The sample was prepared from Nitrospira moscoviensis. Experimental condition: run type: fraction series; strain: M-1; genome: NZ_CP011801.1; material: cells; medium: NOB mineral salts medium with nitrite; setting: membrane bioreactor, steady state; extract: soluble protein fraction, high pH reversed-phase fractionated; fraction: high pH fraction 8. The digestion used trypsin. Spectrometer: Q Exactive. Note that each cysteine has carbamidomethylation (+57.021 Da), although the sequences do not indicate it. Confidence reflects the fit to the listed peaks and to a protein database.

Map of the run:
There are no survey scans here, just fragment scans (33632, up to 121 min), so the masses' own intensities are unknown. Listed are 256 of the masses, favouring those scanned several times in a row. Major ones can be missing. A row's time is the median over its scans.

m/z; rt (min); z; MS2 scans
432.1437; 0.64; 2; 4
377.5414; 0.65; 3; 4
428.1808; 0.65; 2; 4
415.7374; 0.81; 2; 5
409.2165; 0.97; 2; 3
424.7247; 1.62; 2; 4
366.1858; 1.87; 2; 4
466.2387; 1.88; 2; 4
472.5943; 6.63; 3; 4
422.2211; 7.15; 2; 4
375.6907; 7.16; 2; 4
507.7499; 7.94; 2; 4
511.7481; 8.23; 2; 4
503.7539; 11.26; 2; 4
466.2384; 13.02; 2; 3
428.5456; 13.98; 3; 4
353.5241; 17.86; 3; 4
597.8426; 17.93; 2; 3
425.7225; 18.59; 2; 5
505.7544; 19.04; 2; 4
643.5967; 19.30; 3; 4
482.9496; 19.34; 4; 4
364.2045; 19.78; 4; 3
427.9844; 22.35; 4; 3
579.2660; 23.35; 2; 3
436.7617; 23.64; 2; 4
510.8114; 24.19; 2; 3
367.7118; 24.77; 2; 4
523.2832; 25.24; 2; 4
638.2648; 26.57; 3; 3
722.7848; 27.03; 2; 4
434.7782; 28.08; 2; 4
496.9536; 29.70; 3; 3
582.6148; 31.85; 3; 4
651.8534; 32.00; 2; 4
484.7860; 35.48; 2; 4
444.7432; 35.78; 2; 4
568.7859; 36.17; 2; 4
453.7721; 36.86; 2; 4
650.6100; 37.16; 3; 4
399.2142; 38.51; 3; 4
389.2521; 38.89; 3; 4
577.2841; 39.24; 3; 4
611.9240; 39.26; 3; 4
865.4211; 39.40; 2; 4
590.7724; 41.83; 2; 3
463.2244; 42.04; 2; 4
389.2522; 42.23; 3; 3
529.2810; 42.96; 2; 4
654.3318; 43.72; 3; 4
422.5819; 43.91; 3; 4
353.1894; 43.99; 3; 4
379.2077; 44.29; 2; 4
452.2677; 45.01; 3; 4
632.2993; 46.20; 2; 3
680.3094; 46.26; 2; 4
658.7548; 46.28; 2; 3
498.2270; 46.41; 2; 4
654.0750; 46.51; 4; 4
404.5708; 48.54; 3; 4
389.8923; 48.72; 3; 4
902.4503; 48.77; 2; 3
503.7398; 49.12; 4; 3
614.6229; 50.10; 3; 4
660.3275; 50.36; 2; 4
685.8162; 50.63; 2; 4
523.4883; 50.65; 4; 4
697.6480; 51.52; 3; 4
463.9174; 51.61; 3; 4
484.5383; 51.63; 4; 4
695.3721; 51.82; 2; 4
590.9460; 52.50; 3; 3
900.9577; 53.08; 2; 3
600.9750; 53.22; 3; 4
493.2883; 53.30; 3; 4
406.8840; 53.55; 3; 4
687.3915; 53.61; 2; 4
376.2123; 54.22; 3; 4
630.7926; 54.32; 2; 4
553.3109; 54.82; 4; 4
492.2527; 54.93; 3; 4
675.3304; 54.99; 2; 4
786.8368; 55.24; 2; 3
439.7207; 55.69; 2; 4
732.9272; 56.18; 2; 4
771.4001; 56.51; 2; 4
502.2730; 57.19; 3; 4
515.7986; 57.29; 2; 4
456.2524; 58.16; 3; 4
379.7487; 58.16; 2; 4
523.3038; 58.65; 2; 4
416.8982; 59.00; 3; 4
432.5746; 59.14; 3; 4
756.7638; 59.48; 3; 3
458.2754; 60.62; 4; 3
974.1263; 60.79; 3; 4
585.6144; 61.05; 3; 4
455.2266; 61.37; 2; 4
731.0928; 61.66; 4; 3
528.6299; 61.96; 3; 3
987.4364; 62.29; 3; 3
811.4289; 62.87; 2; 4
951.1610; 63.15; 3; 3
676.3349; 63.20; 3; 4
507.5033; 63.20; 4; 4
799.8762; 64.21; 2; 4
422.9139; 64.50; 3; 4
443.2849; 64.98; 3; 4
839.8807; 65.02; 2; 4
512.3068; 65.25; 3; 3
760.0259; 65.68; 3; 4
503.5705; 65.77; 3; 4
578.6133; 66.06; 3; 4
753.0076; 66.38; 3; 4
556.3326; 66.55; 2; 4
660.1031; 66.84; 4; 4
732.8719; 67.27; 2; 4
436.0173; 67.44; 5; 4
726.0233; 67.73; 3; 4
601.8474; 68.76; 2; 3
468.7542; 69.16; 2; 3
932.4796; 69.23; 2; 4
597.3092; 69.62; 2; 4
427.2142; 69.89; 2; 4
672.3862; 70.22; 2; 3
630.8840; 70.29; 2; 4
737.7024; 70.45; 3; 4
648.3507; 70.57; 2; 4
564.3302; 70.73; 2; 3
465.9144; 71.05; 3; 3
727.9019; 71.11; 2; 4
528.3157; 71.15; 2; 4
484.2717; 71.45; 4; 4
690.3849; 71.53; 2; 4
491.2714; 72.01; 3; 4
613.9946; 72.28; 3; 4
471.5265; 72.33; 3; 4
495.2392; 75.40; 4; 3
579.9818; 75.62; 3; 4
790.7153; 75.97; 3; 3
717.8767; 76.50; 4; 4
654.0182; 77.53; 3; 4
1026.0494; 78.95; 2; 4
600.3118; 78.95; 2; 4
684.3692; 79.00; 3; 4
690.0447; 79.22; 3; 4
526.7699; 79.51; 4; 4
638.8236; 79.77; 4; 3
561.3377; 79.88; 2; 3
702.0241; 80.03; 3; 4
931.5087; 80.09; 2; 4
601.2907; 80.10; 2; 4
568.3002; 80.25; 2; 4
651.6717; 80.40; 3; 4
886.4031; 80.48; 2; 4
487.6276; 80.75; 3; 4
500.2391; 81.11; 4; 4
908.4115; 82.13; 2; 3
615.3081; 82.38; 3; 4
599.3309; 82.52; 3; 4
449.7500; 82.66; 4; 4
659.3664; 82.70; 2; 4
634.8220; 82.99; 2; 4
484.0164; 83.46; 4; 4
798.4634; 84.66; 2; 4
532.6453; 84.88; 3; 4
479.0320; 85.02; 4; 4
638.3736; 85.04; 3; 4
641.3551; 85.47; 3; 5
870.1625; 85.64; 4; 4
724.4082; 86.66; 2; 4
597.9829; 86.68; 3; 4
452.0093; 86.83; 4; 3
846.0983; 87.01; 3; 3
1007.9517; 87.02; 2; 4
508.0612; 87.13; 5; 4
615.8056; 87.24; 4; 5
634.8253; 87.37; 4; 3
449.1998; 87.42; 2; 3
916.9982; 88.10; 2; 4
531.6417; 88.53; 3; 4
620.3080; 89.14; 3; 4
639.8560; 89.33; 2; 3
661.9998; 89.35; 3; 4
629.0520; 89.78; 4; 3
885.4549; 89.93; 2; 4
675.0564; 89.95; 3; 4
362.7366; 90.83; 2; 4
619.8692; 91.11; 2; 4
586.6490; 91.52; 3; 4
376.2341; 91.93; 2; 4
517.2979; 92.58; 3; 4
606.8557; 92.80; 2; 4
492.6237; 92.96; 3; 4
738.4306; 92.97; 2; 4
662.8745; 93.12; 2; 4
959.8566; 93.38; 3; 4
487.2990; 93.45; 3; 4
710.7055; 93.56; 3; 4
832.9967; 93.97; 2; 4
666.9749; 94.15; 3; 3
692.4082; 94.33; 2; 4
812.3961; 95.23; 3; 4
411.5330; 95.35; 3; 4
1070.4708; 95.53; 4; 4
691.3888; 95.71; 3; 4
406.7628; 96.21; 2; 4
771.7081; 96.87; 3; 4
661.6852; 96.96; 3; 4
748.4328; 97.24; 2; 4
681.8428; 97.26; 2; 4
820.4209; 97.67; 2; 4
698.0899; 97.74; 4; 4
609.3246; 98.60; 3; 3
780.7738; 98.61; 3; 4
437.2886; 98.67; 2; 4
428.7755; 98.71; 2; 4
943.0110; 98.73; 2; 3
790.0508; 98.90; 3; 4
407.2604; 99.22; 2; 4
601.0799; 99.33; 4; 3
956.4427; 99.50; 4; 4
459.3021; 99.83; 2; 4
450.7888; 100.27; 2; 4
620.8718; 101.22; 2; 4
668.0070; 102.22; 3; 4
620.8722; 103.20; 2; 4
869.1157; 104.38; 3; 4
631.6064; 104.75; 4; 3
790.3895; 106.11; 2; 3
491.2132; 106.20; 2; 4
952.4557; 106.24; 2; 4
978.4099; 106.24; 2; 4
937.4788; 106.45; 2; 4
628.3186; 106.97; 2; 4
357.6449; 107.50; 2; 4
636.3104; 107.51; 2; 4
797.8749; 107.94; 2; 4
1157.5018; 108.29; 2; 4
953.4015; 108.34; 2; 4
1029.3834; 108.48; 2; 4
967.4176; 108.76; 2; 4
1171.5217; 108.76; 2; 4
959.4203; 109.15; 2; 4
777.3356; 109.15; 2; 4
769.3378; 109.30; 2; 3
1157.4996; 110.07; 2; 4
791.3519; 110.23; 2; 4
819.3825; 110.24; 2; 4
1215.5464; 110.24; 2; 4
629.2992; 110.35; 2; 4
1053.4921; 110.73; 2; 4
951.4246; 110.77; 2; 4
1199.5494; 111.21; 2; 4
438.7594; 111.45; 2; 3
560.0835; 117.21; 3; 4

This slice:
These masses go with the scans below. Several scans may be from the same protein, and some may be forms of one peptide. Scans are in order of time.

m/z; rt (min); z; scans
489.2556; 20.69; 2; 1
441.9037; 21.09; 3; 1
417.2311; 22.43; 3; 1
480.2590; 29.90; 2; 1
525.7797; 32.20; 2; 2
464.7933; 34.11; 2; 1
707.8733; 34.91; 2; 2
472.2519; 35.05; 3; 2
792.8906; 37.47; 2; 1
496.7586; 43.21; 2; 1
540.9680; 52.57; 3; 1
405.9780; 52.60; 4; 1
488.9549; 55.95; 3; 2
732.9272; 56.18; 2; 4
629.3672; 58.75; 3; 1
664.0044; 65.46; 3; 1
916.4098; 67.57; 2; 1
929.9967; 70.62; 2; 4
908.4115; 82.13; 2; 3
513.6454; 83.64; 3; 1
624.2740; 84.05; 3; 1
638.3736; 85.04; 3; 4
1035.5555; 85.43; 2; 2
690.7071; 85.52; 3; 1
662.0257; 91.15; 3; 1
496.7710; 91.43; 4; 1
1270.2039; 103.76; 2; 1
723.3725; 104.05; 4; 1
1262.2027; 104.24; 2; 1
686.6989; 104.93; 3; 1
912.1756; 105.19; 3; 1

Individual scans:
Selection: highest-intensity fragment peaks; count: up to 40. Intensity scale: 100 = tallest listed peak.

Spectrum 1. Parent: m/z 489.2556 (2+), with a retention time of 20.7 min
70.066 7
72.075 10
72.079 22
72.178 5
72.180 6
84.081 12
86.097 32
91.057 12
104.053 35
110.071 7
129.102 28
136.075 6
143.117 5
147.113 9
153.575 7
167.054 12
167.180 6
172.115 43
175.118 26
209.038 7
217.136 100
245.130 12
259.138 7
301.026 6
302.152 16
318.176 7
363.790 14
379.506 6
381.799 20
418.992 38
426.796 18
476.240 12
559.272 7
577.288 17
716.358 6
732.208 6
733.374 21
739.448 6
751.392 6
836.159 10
Peptide matches: {"MIGVTGTNGK": "99%"}
From: UDP-N-acetylmuramoyl-L-alanyl-D-glutamate--2,6-diaminopimelate ligase (murE, A0A0K2G7X0)
Ion assignments:
immonium V: 72.079
immonium K-NH3: 84.081
immonium L/I: 86.097
immonium M: 104.053
y1-H2O: 129.102
y1: 147.113
a2: 217.136
b2: 245.130
b3: 302.152
y3: 318.176
y5: 476.240
y6-H2O: 559.272
y6: 577.288
y8-NH3: 716.358
y8: 733.374

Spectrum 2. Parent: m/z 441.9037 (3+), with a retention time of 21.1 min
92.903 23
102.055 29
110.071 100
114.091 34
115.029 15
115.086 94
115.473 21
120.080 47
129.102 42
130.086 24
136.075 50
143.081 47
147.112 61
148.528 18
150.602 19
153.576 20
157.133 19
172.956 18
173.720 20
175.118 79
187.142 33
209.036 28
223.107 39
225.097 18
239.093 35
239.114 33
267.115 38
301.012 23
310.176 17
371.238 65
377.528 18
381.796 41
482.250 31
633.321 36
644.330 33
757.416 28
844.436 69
Peptide matches: {"AAVTHSLGSEPVR": "99%"}
From: DNA 3'-5' helicase (NITMOv2_2264, A0A0K2GCJ6)
Ion assignments:
immonium E: 102.055
immonium H: 110.071
a2: 115.086
b2: 143.081
y1: 175.118
y3: 371.238
y9-H2O^2: 482.250
y6: 644.330
y7: 757.416

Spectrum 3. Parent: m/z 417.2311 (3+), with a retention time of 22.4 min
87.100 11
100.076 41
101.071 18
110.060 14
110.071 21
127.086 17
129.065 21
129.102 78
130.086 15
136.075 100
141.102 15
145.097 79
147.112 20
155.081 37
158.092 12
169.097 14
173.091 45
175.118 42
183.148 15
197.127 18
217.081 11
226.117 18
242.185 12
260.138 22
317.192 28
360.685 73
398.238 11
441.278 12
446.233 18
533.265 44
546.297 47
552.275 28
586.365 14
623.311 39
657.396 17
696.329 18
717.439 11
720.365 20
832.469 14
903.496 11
Peptide matches: {"AKQLLYSEAAR": "99%"}
From: Chaperonin GroEL (groEL, A0A0K2G9S5)
Ion assignments:
immonium Q: 101.071
immonium Y: 136.075
y1-NH3: 158.092
y1: 175.118
y3: 317.192
b4: 441.278
y4: 446.233
y5: 533.265
y6: 696.329

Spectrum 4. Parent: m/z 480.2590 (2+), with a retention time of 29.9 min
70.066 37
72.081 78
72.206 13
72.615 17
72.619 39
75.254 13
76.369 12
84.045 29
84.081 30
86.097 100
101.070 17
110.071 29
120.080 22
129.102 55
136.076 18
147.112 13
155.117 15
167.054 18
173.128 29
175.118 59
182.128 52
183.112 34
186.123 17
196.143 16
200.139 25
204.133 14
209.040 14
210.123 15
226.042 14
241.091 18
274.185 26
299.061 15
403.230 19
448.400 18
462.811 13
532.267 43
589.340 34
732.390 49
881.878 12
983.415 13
Peptide matches: {"QVSLEEVR": "99%"}
From: DNA 3'-5' helicase (NITMOv2_2264, A0A0K2GCJ6)
Ion assignments:
immonium V: 72.081
immonium E-H2O: 84.045
immonium L/I: 86.097
a1: 101.070
y1: 175.118
a2: 200.139
b2-H2O: 210.123
y2: 274.185
y3: 403.230
y4: 532.267
y6: 732.390

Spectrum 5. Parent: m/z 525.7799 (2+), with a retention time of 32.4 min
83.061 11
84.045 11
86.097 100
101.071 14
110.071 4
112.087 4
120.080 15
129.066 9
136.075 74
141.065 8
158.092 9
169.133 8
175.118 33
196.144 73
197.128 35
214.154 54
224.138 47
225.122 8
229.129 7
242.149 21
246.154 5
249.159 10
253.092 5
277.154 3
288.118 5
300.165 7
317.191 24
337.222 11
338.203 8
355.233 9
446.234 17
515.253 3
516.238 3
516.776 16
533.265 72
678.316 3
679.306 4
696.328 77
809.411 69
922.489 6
Relative to scan 3, this peptide measures about 199.13 Da lighter. Recurring here: that scan's y1, y3, y4, y5 and y6. Shifted by that mass: scan 3's b4 to 242.149 (b2 here).
Peptide matches: {"QLLYSEAAR": "99%"}
From: Chaperonin GroEL (groEL, A0A0K2G9S5)
Ion assignments:
immonium E-H2O: 84.045
immonium L/I: 86.097
a1: 101.071
immonium R-NH3: 112.087
immonium Y: 136.075
y1-NH3: 158.092
y1: 175.118
a2: 214.154
b2-H2O: 224.138
b2-NH3: 225.122
y2-NH3: 229.129
b2: 242.149
y2: 246.154
internal LY-CO: 249.159
internal LY: 277.154
internal SEA: 288.118
y3-NH3: 300.165
y3: 317.191
b3-H2O: 337.222
b3-NH3: 338.203
b3: 355.233
y4: 446.234
y5-H2O: 515.253
y5-NH3: 516.238
precursor-H2O^2: 516.776
y5: 533.265
y6-H2O: 678.316
y6-NH3: 679.306
y6: 696.328
y7: 809.411
y8: 922.489

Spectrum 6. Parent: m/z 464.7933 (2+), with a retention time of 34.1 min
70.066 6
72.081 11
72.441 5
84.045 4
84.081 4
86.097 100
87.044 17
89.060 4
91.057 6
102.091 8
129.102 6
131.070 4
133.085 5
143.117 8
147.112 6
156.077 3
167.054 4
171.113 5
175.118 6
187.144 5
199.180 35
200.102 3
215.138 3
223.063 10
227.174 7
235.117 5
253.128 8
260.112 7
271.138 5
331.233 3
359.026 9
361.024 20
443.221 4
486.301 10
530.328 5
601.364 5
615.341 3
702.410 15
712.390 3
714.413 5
Peptide matches: {"LLTAAQALK": "99%"}
From: UDP-N-acetylmuramoyl-L-alanyl-D-glutamate--2,6-diaminopimelate ligase (murE, A0A0K2G7X0)
Ion assignments:
immonium Q-NH3: 84.045
immonium K-NH3: 84.081
immonium L/I: 86.097
y1-H2O: 129.102
y1: 147.112
internal LT-CO: 187.144
a2: 199.180
internal AQ: 200.102
internal LT: 215.138
b2: 227.174
internal AAQ: 271.138
y3: 331.233
y5: 530.328
y6: 601.364
y7: 702.410

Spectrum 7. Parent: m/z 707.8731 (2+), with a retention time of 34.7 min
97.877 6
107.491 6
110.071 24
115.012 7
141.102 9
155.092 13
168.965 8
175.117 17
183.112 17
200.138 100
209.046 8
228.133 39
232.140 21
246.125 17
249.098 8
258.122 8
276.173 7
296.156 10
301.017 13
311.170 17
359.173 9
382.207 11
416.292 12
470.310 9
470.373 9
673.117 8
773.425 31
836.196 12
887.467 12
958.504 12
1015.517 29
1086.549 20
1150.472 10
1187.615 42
Peptide matches: {"NITAGANPMEIKR": "99%"}
From: Chaperonin GroEL (groEL, A0A0K2G9S5)
Ion assignments:
y1: 175.117
a2: 200.138
b2: 228.133
b3-H2O: 311.170
b4-H2O: 382.207
y3: 416.292
y6: 773.425
y7: 887.467
y8: 958.504
y9: 1015.517
y10: 1086.549
y11: 1187.615

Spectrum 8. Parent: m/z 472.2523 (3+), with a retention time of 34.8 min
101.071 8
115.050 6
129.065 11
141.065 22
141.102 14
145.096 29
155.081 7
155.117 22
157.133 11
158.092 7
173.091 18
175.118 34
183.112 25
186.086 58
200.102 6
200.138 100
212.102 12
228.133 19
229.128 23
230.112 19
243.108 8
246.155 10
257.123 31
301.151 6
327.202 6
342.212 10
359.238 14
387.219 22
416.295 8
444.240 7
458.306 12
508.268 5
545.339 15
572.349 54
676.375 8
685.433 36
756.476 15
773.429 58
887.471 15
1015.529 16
The same neutral mass as scan 7, in a different charge state and at about the same time. Recurring here: scan 7's b2, y1, y3, y6, y7 and y9.
Peptide matches: {"NITAGANPMEIKR": "99%"}
From: Chaperonin GroEL (groEL, A0A0K2G9S5)
Ion assignments:
y1-NH3: 158.092
y1: 175.118
internal AGA: 200.102
a2: 200.138
internal TAG-H2O: 212.102
b2: 228.133
internal TAG: 230.112
internal GAN: 243.108
internal TAGA: 301.151
y6^2: 387.219
y3: 416.295
y7^2: 444.240
y9^2: 508.268
y4: 545.339
y5: 676.375
y6: 773.429
y7: 887.471
y9: 1015.529
Apparently also in the isolation window: GGAAINVLAR [z=2] - b2 115.050, b3 186.086, y2 246.155, b4 257.123, y3 359.238, y4 458.306, y5 572.349, y6 685.433

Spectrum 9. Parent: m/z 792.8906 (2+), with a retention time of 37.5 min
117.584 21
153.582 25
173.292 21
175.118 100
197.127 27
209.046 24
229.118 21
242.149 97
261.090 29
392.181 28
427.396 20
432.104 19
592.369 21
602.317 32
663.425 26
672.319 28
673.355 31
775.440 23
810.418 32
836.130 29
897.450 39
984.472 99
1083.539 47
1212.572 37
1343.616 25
Peptide matches: {"AAVMEVSSHALAQDR": "99%"}
From: UDP-N-acetylmuramoyl-L-alanyl-D-glutamate--2,6-diaminopimelate ligase (murE, A0A0K2G7X0)
Ion assignments:
y1: 175.118
internal EV: 229.118
b3: 242.149
internal ME: 261.090
y5: 602.317
y12^2: 672.319
y6: 673.355
y7: 810.418
y8: 897.450
y9: 984.472
y10: 1083.539
y11: 1212.572
y12: 1343.616

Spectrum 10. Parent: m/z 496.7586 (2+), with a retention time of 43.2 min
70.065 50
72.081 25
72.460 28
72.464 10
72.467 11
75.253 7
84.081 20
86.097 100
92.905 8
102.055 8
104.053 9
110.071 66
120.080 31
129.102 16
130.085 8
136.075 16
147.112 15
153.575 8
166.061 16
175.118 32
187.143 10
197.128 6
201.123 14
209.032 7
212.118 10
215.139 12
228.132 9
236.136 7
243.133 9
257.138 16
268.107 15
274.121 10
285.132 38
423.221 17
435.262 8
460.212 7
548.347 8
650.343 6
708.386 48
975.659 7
Peptide matches: {"FHCLFLR": "98%"}
From: DNA 3'-5' helicase (NITMOv2_2264, A0A0K2GCJ6)
Ion assignments:
immonium L/I: 86.097
immonium H: 110.071
immonium F: 120.080
y1: 175.118
a2: 257.138
internal CL: 274.121
b2: 285.132
y6^2: 423.221
y3: 435.262
y4: 548.347
y5: 708.386

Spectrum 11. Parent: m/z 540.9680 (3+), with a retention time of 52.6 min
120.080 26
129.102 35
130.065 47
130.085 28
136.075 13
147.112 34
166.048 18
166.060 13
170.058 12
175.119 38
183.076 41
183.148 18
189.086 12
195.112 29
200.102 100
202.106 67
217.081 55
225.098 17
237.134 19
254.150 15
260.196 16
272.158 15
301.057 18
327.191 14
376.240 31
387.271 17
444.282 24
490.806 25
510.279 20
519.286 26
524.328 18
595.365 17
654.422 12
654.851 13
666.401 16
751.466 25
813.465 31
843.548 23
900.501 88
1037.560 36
Peptide matches: {"AQIGTLHSFAAHVLR": "99%"}
From: DNA 3'-5' helicase (NITMOv2_2264, A0A0K2GCJ6)
Ion assignments:
immonium F: 120.080
y1: 175.119
b2-NH3: 183.076
b2: 200.102
internal HS: 225.098
internal HV: 237.134
internal IGT-H2O: 254.150
internal IGT: 272.158
y3: 387.271
y9-H2O^2: 510.279
y9^2: 519.286
y4: 524.328
y5: 595.365
y12^2: 654.851
y6: 666.401
y7: 813.465
y8: 900.501
y9: 1037.560

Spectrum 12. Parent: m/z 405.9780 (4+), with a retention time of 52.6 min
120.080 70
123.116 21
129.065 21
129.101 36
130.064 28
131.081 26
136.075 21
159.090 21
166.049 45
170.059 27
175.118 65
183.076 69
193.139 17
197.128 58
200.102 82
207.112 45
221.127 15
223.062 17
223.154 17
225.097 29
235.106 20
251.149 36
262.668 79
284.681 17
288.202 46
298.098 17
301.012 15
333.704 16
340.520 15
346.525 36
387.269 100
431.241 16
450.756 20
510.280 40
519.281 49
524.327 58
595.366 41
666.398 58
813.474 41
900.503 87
Same neutral mass as scan 11, at another charge and at about the same time. The peaks in common include that scan's y1, y3, y4, y5, y6, y7, y8 and y9^2.
Peptide matches: {"AQIGTLHSFAAHVLR": "99%"}
From: DNA 3'-5' helicase (NITMOv2_2264, A0A0K2GCJ6)
Ion assignments:
immonium F: 120.080
y1: 175.118
b2-NH3: 183.076
b2: 200.102
internal SF-CO: 207.112
internal LH-CO: 223.154
internal HS: 225.097
internal SF: 235.106
internal LH: 251.149
y4^2: 262.668
y2: 288.202
y6^2: 333.704
y9^3: 346.525
y3: 387.269
y8^2: 450.756
y9-H2O^2: 510.280
y9^2: 519.281
y4: 524.327
y5: 595.366
y6: 666.398
y7: 813.474
y8: 900.503

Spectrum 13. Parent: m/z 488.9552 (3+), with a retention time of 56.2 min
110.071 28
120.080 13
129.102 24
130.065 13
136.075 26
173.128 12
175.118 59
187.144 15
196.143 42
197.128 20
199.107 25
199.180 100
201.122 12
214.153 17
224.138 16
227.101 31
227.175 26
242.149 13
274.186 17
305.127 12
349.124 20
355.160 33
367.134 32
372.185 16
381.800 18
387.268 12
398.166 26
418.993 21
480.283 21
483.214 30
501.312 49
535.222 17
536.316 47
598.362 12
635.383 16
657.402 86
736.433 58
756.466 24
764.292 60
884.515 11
Peptide matches: {"LIPEQQVGVNIVR": "99%"}
From: Chaperonin GroEL (groEL, A0A0K2G9S5)
Ion assignments:
y1: 175.118
a2: 199.180
b2: 227.175
y2: 274.186
internal PEQ: 355.160
y3: 387.268
internal PEQQ: 483.214
y4: 501.312
y6: 657.402
y7: 756.466

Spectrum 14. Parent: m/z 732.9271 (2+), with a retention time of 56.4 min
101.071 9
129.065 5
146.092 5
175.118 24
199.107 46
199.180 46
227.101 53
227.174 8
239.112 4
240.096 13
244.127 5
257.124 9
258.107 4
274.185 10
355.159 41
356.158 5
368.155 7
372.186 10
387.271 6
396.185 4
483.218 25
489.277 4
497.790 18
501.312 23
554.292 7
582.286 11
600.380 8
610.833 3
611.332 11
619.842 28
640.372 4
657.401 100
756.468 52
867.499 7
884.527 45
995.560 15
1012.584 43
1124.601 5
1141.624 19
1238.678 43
The same neutral mass as scan 13, in a different charge state and at about the same time. Shared peaks include that scan's b2, y1, y2, y3, y4, y6 and y7.
Peptide matches: {"LIPEQQVGVNIVR": "99%"}
From: Chaperonin GroEL (groEL, A0A0K2G9S5)
Ion assignments:
immonium Q: 101.071
y1: 175.118
internal PE-CO: 199.107
a2: 199.180
internal PE: 227.101
b2: 227.174
internal EQ-H2O: 240.096
internal QQ: 257.124
internal EQ: 258.107
y2: 274.185
internal PEQ: 355.159
y3: 387.271
internal PEQQ: 483.218
y4: 501.312
internal PEQQV: 582.286
y5: 600.380
y11-H2O^2: 610.833
y11-NH3^2: 611.332
y11^2: 619.842
y6-NH3: 640.372
y6: 657.401
y7: 756.468
y8-NH3: 867.499
y8: 884.527
y9-NH3: 995.560
y9: 1012.584
y10-NH3: 1124.601
y10: 1141.624
y11: 1238.678

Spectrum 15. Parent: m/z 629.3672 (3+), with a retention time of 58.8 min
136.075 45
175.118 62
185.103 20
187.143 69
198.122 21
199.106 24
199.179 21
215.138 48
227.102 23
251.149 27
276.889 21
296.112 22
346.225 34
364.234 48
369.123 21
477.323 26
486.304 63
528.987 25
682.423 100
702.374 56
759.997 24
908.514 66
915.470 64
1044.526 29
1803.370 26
Peptide matches: {"LIHLLMKEPEPVPITR": "90%"}
From: DNA 3'-5' helicase (NITMOv2_2264, A0A0K2GCJ6)
Ion assignments:
y1: 175.118
internal IT-CO: 187.143
internal EP-CO: 199.106
a2: 199.179
internal IT: 215.138
internal EP: 227.102
internal IH: 251.149
b3-H2O: 346.225
b3: 364.234
b4: 477.323
y4: 486.304
y6: 682.423
y8: 908.514

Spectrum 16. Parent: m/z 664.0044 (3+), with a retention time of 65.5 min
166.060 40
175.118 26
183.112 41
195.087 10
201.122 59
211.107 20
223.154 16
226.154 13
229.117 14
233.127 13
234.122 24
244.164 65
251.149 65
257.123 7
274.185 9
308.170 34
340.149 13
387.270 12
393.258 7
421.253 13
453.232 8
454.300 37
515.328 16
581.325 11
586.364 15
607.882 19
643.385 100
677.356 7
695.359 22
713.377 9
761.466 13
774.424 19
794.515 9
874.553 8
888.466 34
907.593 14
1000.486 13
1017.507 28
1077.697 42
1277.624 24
Peptide matches: {"EVELKNPYENMGAQLVR": "99%"}
From: Chaperonin GroEL (groEL, A0A0K2G9S5)
Ion assignments:
y1: 175.118
a2: 201.122
b2-H2O: 211.107
b2: 229.117
internal GAQ: 257.123
y2: 274.185
b3-H2O: 340.149
y3: 387.270
b4-H2O: 453.232
y4: 515.328
b5-H2O: 581.325
y5: 586.364
y6: 643.385
b6: 713.377
y7: 774.424
y8: 888.466
y9-NH3: 1000.486
y9: 1017.507
y11: 1277.624
Apparently also in the isolation window: IHGILVQLPLPK [z=2] - y2 244.164, b2 251.149, b3 308.170, b4 421.253, y4 454.300, b7 761.466, y8 907.593, y10 1077.697

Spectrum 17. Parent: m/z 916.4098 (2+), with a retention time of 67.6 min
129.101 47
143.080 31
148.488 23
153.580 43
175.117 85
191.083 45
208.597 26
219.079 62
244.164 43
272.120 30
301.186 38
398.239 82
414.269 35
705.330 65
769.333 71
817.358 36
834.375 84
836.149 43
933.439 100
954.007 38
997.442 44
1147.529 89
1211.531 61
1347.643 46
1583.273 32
Peptide matches: {"SMTTSLDVVEGM[+15.9949]QFDR": "90%"}
From: Chaperonin GroEL (groEL, A0A0K2G9S5)
Ion assignments:
y1: 175.117
a2: 191.083
b2: 219.079
y6-CH4SO: 705.330
y6: 769.333
y7-CH4SO: 834.375
y8-CH4SO: 933.439
y8: 997.442
y10-CH4SO: 1147.529
y10: 1211.531
y12-CH4SO: 1347.643

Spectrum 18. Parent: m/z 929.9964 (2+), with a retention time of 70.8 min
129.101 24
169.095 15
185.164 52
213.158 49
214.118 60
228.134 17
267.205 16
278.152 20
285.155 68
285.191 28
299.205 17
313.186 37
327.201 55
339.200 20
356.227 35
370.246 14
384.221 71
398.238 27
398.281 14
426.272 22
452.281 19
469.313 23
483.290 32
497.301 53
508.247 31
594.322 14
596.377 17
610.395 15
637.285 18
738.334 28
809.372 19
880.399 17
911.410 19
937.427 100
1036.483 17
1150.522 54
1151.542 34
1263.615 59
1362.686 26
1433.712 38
Peptide matches: {"IVGGVAVINVGAATETEMK": "99%"}
From: Chaperonin GroEL (groEL, A0A0K2G9S5)
Ion assignments:
y1-H2O: 129.101
a2: 185.164
b2: 213.158
internal NV: 214.118
internal IN: 228.134
y2: 278.152
internal GGVA: 285.155
a4: 299.205
internal VGGV: 313.186
b4: 327.201
internal INVG: 384.221
internal AVIN: 398.238
b5: 426.272
a6: 469.313
b6: 497.301
y4: 508.247
b7: 596.377
y5: 637.285
y6: 738.334
y7: 809.372
y8: 880.399
y9: 937.427
y10: 1036.483
y11: 1150.522
y12: 1263.615
y13: 1362.686
y14: 1433.712

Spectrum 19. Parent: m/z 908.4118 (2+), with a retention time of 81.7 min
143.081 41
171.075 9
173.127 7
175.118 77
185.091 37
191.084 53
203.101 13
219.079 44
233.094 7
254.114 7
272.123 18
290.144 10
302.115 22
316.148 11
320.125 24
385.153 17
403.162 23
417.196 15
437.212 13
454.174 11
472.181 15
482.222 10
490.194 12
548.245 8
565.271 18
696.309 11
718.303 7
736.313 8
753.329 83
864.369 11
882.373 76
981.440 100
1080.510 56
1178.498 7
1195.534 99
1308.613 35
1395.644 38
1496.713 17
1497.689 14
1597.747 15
Against scan 17, this peptide measures about 16.00 Da lighter. Recurring here: that scan's b2 and y1. Shifted by that mass: that scan's y6 to 753.329, y8 to 981.440, y10 to 1195.534.
Peptide matches: {"SMTTSLDVVEGMQFDR": "99%"}
From: Chaperonin GroEL (groEL, A0A0K2G9S5)
Ion assignments:
y1: 175.118
internal TT-H2O: 185.091
a2: 191.084
internal TT: 203.101
b2: 219.079
internal MT: 233.094
y2: 290.144
b3-H2O: 302.115
internal SLD: 316.148
b3: 320.125
b4-H2O: 403.162
internal TSLD: 417.196
y3: 437.212
y8-H2O^2: 482.222
b5-H2O: 490.194
y4-NH3: 548.245
y4: 565.271
y5: 696.309
b7-H2O: 718.303
b7: 736.313
y6: 753.329
y7-H2O: 864.369
y7: 882.373
y8: 981.440
y9: 1080.510
y10-NH3: 1178.498
y10: 1195.534
y11: 1308.613
y12: 1395.644
y14: 1597.747

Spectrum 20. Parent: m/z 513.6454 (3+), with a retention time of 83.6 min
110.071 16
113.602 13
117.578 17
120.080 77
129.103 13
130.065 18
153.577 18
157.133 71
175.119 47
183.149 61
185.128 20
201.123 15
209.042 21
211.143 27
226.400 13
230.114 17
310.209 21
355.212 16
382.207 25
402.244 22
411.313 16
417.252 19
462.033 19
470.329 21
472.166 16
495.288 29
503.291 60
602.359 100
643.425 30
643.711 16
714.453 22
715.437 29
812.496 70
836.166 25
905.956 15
Peptide matches: {"QALSLLTPLVTQVR": "90%"}
From: DNA 3'-5' helicase (NITMOv2_2264, A0A0K2GCJ6)
Ion assignments:
y1: 175.119
internal PLV: 310.209
b4-H2O: 382.207
y3: 402.244
b5-H2O: 495.288
y4: 503.291
y5: 602.359
y6: 715.437
y7: 812.496

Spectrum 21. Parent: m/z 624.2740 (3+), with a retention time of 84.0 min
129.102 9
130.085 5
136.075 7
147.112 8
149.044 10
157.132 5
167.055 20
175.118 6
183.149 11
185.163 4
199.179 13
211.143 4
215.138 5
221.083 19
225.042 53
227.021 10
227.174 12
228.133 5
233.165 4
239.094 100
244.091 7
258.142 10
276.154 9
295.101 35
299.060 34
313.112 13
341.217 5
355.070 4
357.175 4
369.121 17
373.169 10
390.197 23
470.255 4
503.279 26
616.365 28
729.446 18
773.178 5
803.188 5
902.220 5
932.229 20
Peptide matches: {"MECSLEEPLILINEK with an iron(III) ion in place of three protons (+52.911 Da); the site is not settled": "90%"}
From: Chaperonin GroEL (groEL, A0A0K2G9S5)
Ion assignments:
y1-H2O: 129.102
y1-NH3: 130.085
y1: 147.112
y2-H2O: 258.142
y2: 276.154
internal LIN: 341.217
internal INE: 357.175
y3-NH3: 373.169
y3: 390.197
internal LINE: 470.255
y4: 503.279
y5: 616.365
y6: 729.446
b6: 803.188
b7: 932.229

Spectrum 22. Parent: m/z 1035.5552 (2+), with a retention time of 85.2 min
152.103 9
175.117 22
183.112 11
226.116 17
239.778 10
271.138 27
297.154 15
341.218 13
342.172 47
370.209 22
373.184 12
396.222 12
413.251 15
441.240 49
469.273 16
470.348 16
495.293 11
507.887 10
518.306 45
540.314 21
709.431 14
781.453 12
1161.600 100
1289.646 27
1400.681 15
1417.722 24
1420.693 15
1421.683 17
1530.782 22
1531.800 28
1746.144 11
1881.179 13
Peptide matches: {"AGAAAVVLQQPAGSMSIPFVR": "90%"}
From: UDP-N-acetylmuramoyl-L-alanyl-D-glutamate--2,6-diaminopimelate ligase (murE, A0A0K2G7X0)
Ion assignments:
y1: 175.117
internal QP: 226.116
b4: 271.138
internal QPA: 297.154
internal VLQ: 341.218
b5: 342.172
internal LQQ: 370.209
a6: 413.251
b6: 441.240
internal VLQQ: 469.273
y4: 518.306
b7: 540.314
b9: 781.453
y11: 1161.600
y12: 1289.646
y13-NH3: 1400.681
y13: 1417.722
b16-H2O: 1421.683
y14: 1530.782

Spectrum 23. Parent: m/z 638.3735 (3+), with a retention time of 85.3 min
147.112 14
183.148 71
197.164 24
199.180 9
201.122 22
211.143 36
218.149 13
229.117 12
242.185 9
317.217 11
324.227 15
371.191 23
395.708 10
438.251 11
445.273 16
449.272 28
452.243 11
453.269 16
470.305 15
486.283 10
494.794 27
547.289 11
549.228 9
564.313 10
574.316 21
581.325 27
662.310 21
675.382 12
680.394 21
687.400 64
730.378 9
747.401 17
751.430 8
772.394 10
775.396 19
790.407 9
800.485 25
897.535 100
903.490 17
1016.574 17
Peptide matches: {"KISSMKDLLPILEQVAK": "99%"}
From: Chaperonin GroEL (groEL, A0A0K2G9S5)
Ion assignments:
y1: 147.112
internal LP-CO: 183.148
y2-NH3: 201.122
internal LP: 211.143
y2: 218.149
internal DL: 229.117
b2: 242.185
y3: 317.217
internal LLP: 324.227
internal LEQ: 371.191
b7^2: 395.708
y4: 445.273
y8^2: 449.272
internal PILE: 453.269
b5: 547.289
y5: 574.316
internal PILEQ: 581.325
b6: 675.382
internal PILEQV: 680.394
y6: 687.400
b7-H2O: 772.394
b7: 790.407
y7: 800.485
y8: 897.535
b8: 903.490
b9: 1016.574

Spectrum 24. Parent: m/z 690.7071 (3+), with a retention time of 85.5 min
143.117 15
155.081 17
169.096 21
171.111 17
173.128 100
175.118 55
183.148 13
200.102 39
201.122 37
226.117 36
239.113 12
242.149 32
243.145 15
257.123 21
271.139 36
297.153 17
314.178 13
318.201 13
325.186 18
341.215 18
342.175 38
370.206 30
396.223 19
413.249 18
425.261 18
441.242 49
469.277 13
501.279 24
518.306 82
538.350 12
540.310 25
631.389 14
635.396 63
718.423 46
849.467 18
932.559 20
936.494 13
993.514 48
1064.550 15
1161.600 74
The same neutral mass as scan 22, in a different charge state and at about the same time. Shared peaks include scan 22's b4, b5, b6, b7, y1, y4 and y11.
Peptide matches: {"AGAAAVVLQQPAGSMSIPFVR": "99%"}
From: UDP-N-acetylmuramoyl-L-alanyl-D-glutamate--2,6-diaminopimelate ligase (murE, A0A0K2G7X0)
Ion assignments:
internal AV-CO: 143.117
internal PA: 169.096
internal AV: 171.111
internal SI-CO: 173.128
y1: 175.118
b3: 200.102
internal SI: 201.122
internal QP: 226.117
internal LQ: 242.149
a4: 243.145
internal QQ: 257.123
b4: 271.139
internal QPA: 297.153
a5: 314.178
internal VLQ: 341.215
b5: 342.175
internal LQQ: 370.206
a6: 413.249
b6: 441.242
internal VLQQ: 469.277
y4-NH3: 501.279
y4: 518.306
b7: 540.310
y5: 631.389
y6: 718.423
y7: 849.467
y8: 936.494
y9: 993.514
y10: 1064.550
y11: 1161.600

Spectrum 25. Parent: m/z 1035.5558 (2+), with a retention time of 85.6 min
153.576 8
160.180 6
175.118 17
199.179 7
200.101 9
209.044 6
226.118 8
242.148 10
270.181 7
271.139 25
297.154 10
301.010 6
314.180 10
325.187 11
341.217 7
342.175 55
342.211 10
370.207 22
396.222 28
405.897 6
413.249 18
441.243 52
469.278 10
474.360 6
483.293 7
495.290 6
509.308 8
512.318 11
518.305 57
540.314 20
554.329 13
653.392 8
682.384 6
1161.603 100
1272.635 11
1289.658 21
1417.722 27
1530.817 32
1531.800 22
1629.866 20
The same precursor as scan 22 and at about the same time. Shared peaks include scan 22's b5, b6, b7, y1, y4, y11, y12 and y13.
Peptide matches: {"AGAAAVVLQQPAGSMSIPFVR": "99%"}
From: UDP-N-acetylmuramoyl-L-alanyl-D-glutamate--2,6-diaminopimelate ligase (murE, A0A0K2G7X0)
Ion assignments:
y1: 175.118
b3: 200.101
internal QP: 226.118
internal LQ: 242.148
internal AVV: 270.181
b4: 271.139
internal QPA: 297.154
a5: 314.180
internal VLQ: 341.217
b5: 342.175
internal LQQ: 370.207
a6: 413.249
b6: 441.243
a7: 512.318
y4: 518.305
b7: 540.314
b8: 653.392
y11: 1161.603
y12-NH3: 1272.635
y12: 1289.658
y13: 1417.722
y15: 1629.866

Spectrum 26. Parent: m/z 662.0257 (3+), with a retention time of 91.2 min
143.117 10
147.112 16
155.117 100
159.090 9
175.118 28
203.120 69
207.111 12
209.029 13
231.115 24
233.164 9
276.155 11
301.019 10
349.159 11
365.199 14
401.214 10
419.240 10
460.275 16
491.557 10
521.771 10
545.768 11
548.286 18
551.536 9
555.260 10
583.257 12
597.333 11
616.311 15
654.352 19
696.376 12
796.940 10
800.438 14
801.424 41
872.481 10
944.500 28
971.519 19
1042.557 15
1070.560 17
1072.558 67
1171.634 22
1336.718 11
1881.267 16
Peptide matches: {"KVEQMLAAAAGLFGHLAEK": "99%"}
From: DNA 3'-5' helicase (NITMOv2_2264, A0A0K2GCJ6)
Ion assignments:
y1: 147.112
y2: 276.155
b6^2: 365.199
y7^2: 401.214
y4: 460.275
y5: 597.333
b5: 616.311
y6: 654.352
b7: 800.438
y7: 801.424
y9: 971.519
y10: 1042.557
b11: 1070.560
Apparently also in the isolation window: VMFSPNHVGAPWLEMIR [z=3] - y1 175.118, b2 231.115, y3 419.240, y4 548.286, y7 944.500, y9 1072.558

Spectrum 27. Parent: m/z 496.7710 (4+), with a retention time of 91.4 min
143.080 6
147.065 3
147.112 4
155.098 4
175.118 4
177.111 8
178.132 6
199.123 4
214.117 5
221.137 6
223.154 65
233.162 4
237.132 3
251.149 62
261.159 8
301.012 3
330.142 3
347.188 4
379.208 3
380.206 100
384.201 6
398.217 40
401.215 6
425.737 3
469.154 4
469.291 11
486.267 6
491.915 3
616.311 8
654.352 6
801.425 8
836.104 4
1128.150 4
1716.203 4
Same neutral mass as scan 26, at another charge and at about the same time. The peaks in common include scan 26's b5, y1, y6, y7 and y7^2.
Peptide matches: {"KVEQMLAAAAGLFGHLAEK": "90%"}
From: DNA 3'-5' helicase (NITMOv2_2264, A0A0K2GCJ6)
Ion assignments:
y1: 147.112
y3: 347.188
y7^2: 401.215
y9^2: 486.267
b5: 616.311
y6: 654.352
y7: 801.425

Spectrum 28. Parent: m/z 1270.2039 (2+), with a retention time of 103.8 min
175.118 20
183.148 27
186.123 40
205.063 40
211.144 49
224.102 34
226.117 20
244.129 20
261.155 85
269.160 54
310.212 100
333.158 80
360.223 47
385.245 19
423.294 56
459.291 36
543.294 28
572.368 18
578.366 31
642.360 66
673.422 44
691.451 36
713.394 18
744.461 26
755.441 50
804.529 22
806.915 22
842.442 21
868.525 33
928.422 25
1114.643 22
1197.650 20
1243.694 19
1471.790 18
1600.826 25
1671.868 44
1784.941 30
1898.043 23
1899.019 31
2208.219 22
Peptide matches: {"M[+15.9949]GKPLVIIAEEVEGEALATLVVNK": "99%"}
From: Chaperonin GroEL (groEL, A0A0K2G9S5)
Ion assignments:
internal PL-CO: 183.148
internal GK: 186.123
b2: 205.063
internal PL: 211.144
y2-NH3: 244.129
y2: 261.155
b3-CH4SO: 269.160
internal PLV: 310.212
b3: 333.158
y3: 360.223
internal ATLV: 385.245
internal PLVI: 423.294
y4: 459.291
b5: 543.294
y5: 572.368
b6-CH4SO: 578.366
b6: 642.360
y6: 673.422
b7-CH4SO: 691.451
b13^2: 713.394
y7: 744.461
b7: 755.441
b8-CH4SO: 804.529
b8: 868.525
y11: 1114.643
b11: 1197.650
y12: 1243.694
y14: 1471.790
y15: 1600.826
y16: 1671.868
y17: 1784.941
y18: 1898.043

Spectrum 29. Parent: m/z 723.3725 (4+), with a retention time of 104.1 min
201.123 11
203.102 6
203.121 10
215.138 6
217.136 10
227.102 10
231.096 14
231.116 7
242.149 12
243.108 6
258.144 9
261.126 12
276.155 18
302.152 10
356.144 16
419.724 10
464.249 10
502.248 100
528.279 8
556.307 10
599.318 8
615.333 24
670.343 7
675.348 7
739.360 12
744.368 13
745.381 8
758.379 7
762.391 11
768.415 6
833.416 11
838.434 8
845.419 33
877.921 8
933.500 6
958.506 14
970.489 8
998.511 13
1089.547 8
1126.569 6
Peptide matches: {"TALQNAASVAALM[+15.9949]LTTEVMITEIPEEK": "85%", "TALQNAASVAALMLTTEVM[+15.9949]ITEIPEEK": "5%"}
From: Chaperonin GroEL (groEL, A0A0K2G9S5)
Ion assignments (top candidate):
y3^2: 203.102
internal VM-CO: 203.121
internal LT: 215.138
internal PE: 227.102
internal TE: 231.096
internal VM: 231.116
internal LQ: 242.149
internal QN: 243.108
y2-H2O: 258.144
internal LM[+15.9949]: 261.126
y2: 276.155
internal PEE: 356.144
y4: 502.248
b5: 528.279
b6: 599.318
y5: 615.333
b7: 670.343
b8-H2O: 739.360
y6: 744.368
b9-H2O: 838.434
y7: 845.419
y8: 958.506
b11: 998.511
y9: 1089.547

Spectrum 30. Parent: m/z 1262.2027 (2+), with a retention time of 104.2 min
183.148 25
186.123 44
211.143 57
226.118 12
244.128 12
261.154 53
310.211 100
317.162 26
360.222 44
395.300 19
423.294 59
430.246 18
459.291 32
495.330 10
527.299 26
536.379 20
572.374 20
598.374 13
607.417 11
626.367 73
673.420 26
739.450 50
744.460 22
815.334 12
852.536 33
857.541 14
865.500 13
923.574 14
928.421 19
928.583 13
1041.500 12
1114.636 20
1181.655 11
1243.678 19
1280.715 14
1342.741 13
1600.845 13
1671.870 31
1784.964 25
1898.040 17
Against scan 28, this peptide measures about 16.00 Da lighter. Recurring here: scan 28's y6, y7, y11, y12, y15, y16, y17 and y18. Shifted by that mass: scan 28's b3 to 317.162, b5 to 527.299, b6 to 626.367, b7 to 739.450, b8 to 852.536.
Peptide matches: {"MGKPLVIIAEEVEGEALATLVVNK": "99%"}
From: Chaperonin GroEL (groEL, A0A0K2G9S5)
Ion assignments:
internal PL-CO: 183.148
internal GK: 186.123
internal PL: 211.143
y2-NH3: 244.128
y2: 261.154
internal PLV: 310.211
b3: 317.162
y3: 360.222
internal PLVI: 423.294
y4: 459.291
b5: 527.299
internal PLVII: 536.379
y5: 572.374
a6: 598.374
internal PLVIIA: 607.417
b6: 626.367
y6: 673.420
b7: 739.450
y7: 744.460
b8: 852.536
y8: 857.541
b9: 923.574
y9: 928.583
y11: 1114.636
b11: 1181.655
y12: 1243.678
b12: 1280.715
y13: 1342.741
y15: 1600.845
y16: 1671.870
y17: 1784.964
y18: 1898.040

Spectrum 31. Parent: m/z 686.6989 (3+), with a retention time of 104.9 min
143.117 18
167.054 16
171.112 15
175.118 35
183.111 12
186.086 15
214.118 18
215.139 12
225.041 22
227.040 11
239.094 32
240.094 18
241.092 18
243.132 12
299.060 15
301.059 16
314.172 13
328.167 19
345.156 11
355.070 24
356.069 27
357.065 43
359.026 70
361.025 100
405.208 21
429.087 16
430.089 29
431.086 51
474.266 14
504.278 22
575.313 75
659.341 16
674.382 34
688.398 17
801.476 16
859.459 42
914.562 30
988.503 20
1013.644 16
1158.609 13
Peptide matches: {"MTLAELLQGLEGQVAVTER": "99%"}
From: UDP-N-acetylmuramoyl-L-alanyl-D-glutamate--2,6-diaminopimelate ligase (murE, A0A0K2G7X0)
Ion assignments:
y1: 175.118
internal LAE: 314.172
b3-H2O: 328.167
y3: 405.208
y4: 504.278
y5: 575.313
b6: 659.341
y6: 674.382
y8: 859.459
y9: 988.503
y11: 1158.609

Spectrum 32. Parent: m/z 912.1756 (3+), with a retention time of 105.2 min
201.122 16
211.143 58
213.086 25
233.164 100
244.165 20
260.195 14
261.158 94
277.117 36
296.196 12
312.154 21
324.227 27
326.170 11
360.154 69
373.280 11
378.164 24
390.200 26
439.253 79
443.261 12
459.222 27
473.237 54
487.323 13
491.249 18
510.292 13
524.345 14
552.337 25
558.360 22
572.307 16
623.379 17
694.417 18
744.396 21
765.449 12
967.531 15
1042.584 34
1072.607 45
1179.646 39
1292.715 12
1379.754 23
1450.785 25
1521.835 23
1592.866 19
Peptide matches: {"IFETVPLLDLAAASLHGEQAVANLLK at M+1": "99%"}
From: DNA 3'-5' helicase (NITMOv2_2264, A0A0K2GCJ6)
Ion assignments:
internal TV: 201.122
internal PL: 211.143
a2: 233.164
y4^2: 244.165
y2: 260.195
b2: 261.158
internal FE: 277.117
internal PLL: 324.227
internal FET-H2O: 360.154
y3: 373.280
internal FET: 378.164
b3: 390.200
internal PLLD: 439.253
b4-H2O: 473.237
y4: 487.323
b4: 491.249
internal PLLDL: 552.337
y5: 558.360
b5-H2O: 572.307
y19^2: 967.531
y10: 1042.584
y21^2: 1072.607
y11: 1179.646
y12: 1292.715
y13: 1379.754
y14: 1450.785
y15: 1521.835
y16: 1592.866

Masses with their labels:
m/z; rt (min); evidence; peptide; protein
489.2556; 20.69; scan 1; MIGVTGTNGK; murE
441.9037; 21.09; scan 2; AAVTHSLGSEPVR; DNA 3'-5' helicase (A0A0K2GCJ6)
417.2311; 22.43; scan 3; AKQLLYSEAAR; groEL
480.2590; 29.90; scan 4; QVSLEEVR; DNA 3'-5' helicase (A0A0K2GCJ6)
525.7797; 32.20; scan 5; QLLYSEAAR; groEL
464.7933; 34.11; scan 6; LLTAAQALK; murE
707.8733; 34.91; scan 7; NITAGANPMEIKR; groEL
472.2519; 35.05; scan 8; NITAGANPMEIKR; groEL
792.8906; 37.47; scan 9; AAVMEVSSHALAQDR; murE
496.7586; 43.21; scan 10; FHCLFLR; DNA 3'-5' helicase (A0A0K2GCJ6)
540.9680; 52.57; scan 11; AQIGTLHSFAAHVLR; DNA 3'-5' helicase (A0A0K2GCJ6)
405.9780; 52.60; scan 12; AQIGTLHSFAAHVLR; DNA 3'-5' helicase (A0A0K2GCJ6)
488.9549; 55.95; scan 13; LIPEQQVGVNIVR; groEL
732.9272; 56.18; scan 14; LIPEQQVGVNIVR; groEL
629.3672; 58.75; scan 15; LIHLLMKEPEPVPITR; DNA 3'-5' helicase (A0A0K2GCJ6)
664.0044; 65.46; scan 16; EVELKNPYENMGAQLVR; groEL
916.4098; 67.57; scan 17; SMTTSLDVVEGM[+15.9949]QFDR; groEL
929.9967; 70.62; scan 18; IVGGVAVINVGAATETEMK; groEL
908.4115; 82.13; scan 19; SMTTSLDVVEGMQFDR; groEL
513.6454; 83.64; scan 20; QALSLLTPLVTQVR; DNA 3'-5' helicase (A0A0K2GCJ6)
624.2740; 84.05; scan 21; MECSLEEPLILINEK and an iron(III) ion in place of three protons (+52.911 Da), position not fixed by the fragments; groEL
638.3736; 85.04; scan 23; KISSMKDLLPILEQVAK; groEL
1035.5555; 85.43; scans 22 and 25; AGAAAVVLQQPAGSMSIPFVR; murE
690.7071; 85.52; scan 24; AGAAAVVLQQPAGSMSIPFVR; murE
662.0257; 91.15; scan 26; KVEQMLAAAAGLFGHLAEK; DNA 3'-5' helicase (A0A0K2GCJ6)
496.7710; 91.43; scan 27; KVEQMLAAAAGLFGHLAEK; DNA 3'-5' helicase (A0A0K2GCJ6)
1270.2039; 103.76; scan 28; M[+15.9949]GKPLVIIAEEVEGEALATLVVNK; groEL
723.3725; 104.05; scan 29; TALQNAASVAALM[+15.9949]LTTEVMITEIPEEK (site uncertain); groEL
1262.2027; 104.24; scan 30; MGKPLVIIAEEVEGEALATLVVNK; groEL
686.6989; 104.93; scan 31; MTLAELLQGLEGQVAVTER; murE
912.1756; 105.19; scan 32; IFETVPLLDLAAASLHGEQAVANLLK at M+1; DNA 3'-5' helicase (A0A0K2GCJ6)

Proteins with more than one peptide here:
- Scans 1, 6, 9, 22, 24, 25 and 31: 5 peptides of UDP-N-acetylmuramoyl-L-alanyl-D-glutamate--2,6-diaminopimelate ligase (murE, A0A0K2G7X0). These scans cover residues 1-19, 63-83, 108-117, 176-190 and 364-372 of its 500 residues.
- Scans 2, 4, 10, 11, 12, 15, 20, 26, 27 and 32: 8 peptides of DNA 3'-5' helicase (NITMOv2_2264, A0A0K2GCJ6). These scans cover residues 42-57, 127-141, 193-200, 253-271, 326-339, 679-704 and 1097-1116 of its 1123 residues.
- Scans 3, 5, 7, 8, 13, 14, 16, 17, 18, 19, 21, 23, 28, 29 and 30: 11 peptides of Chaperonin GroEL (groEL, A0A0K2G9S5). These scans cover residues 2-12, 58-74, 105-117, 181-196, 210-265, 371-389, 430-442 and 501-527 of its 545 residues.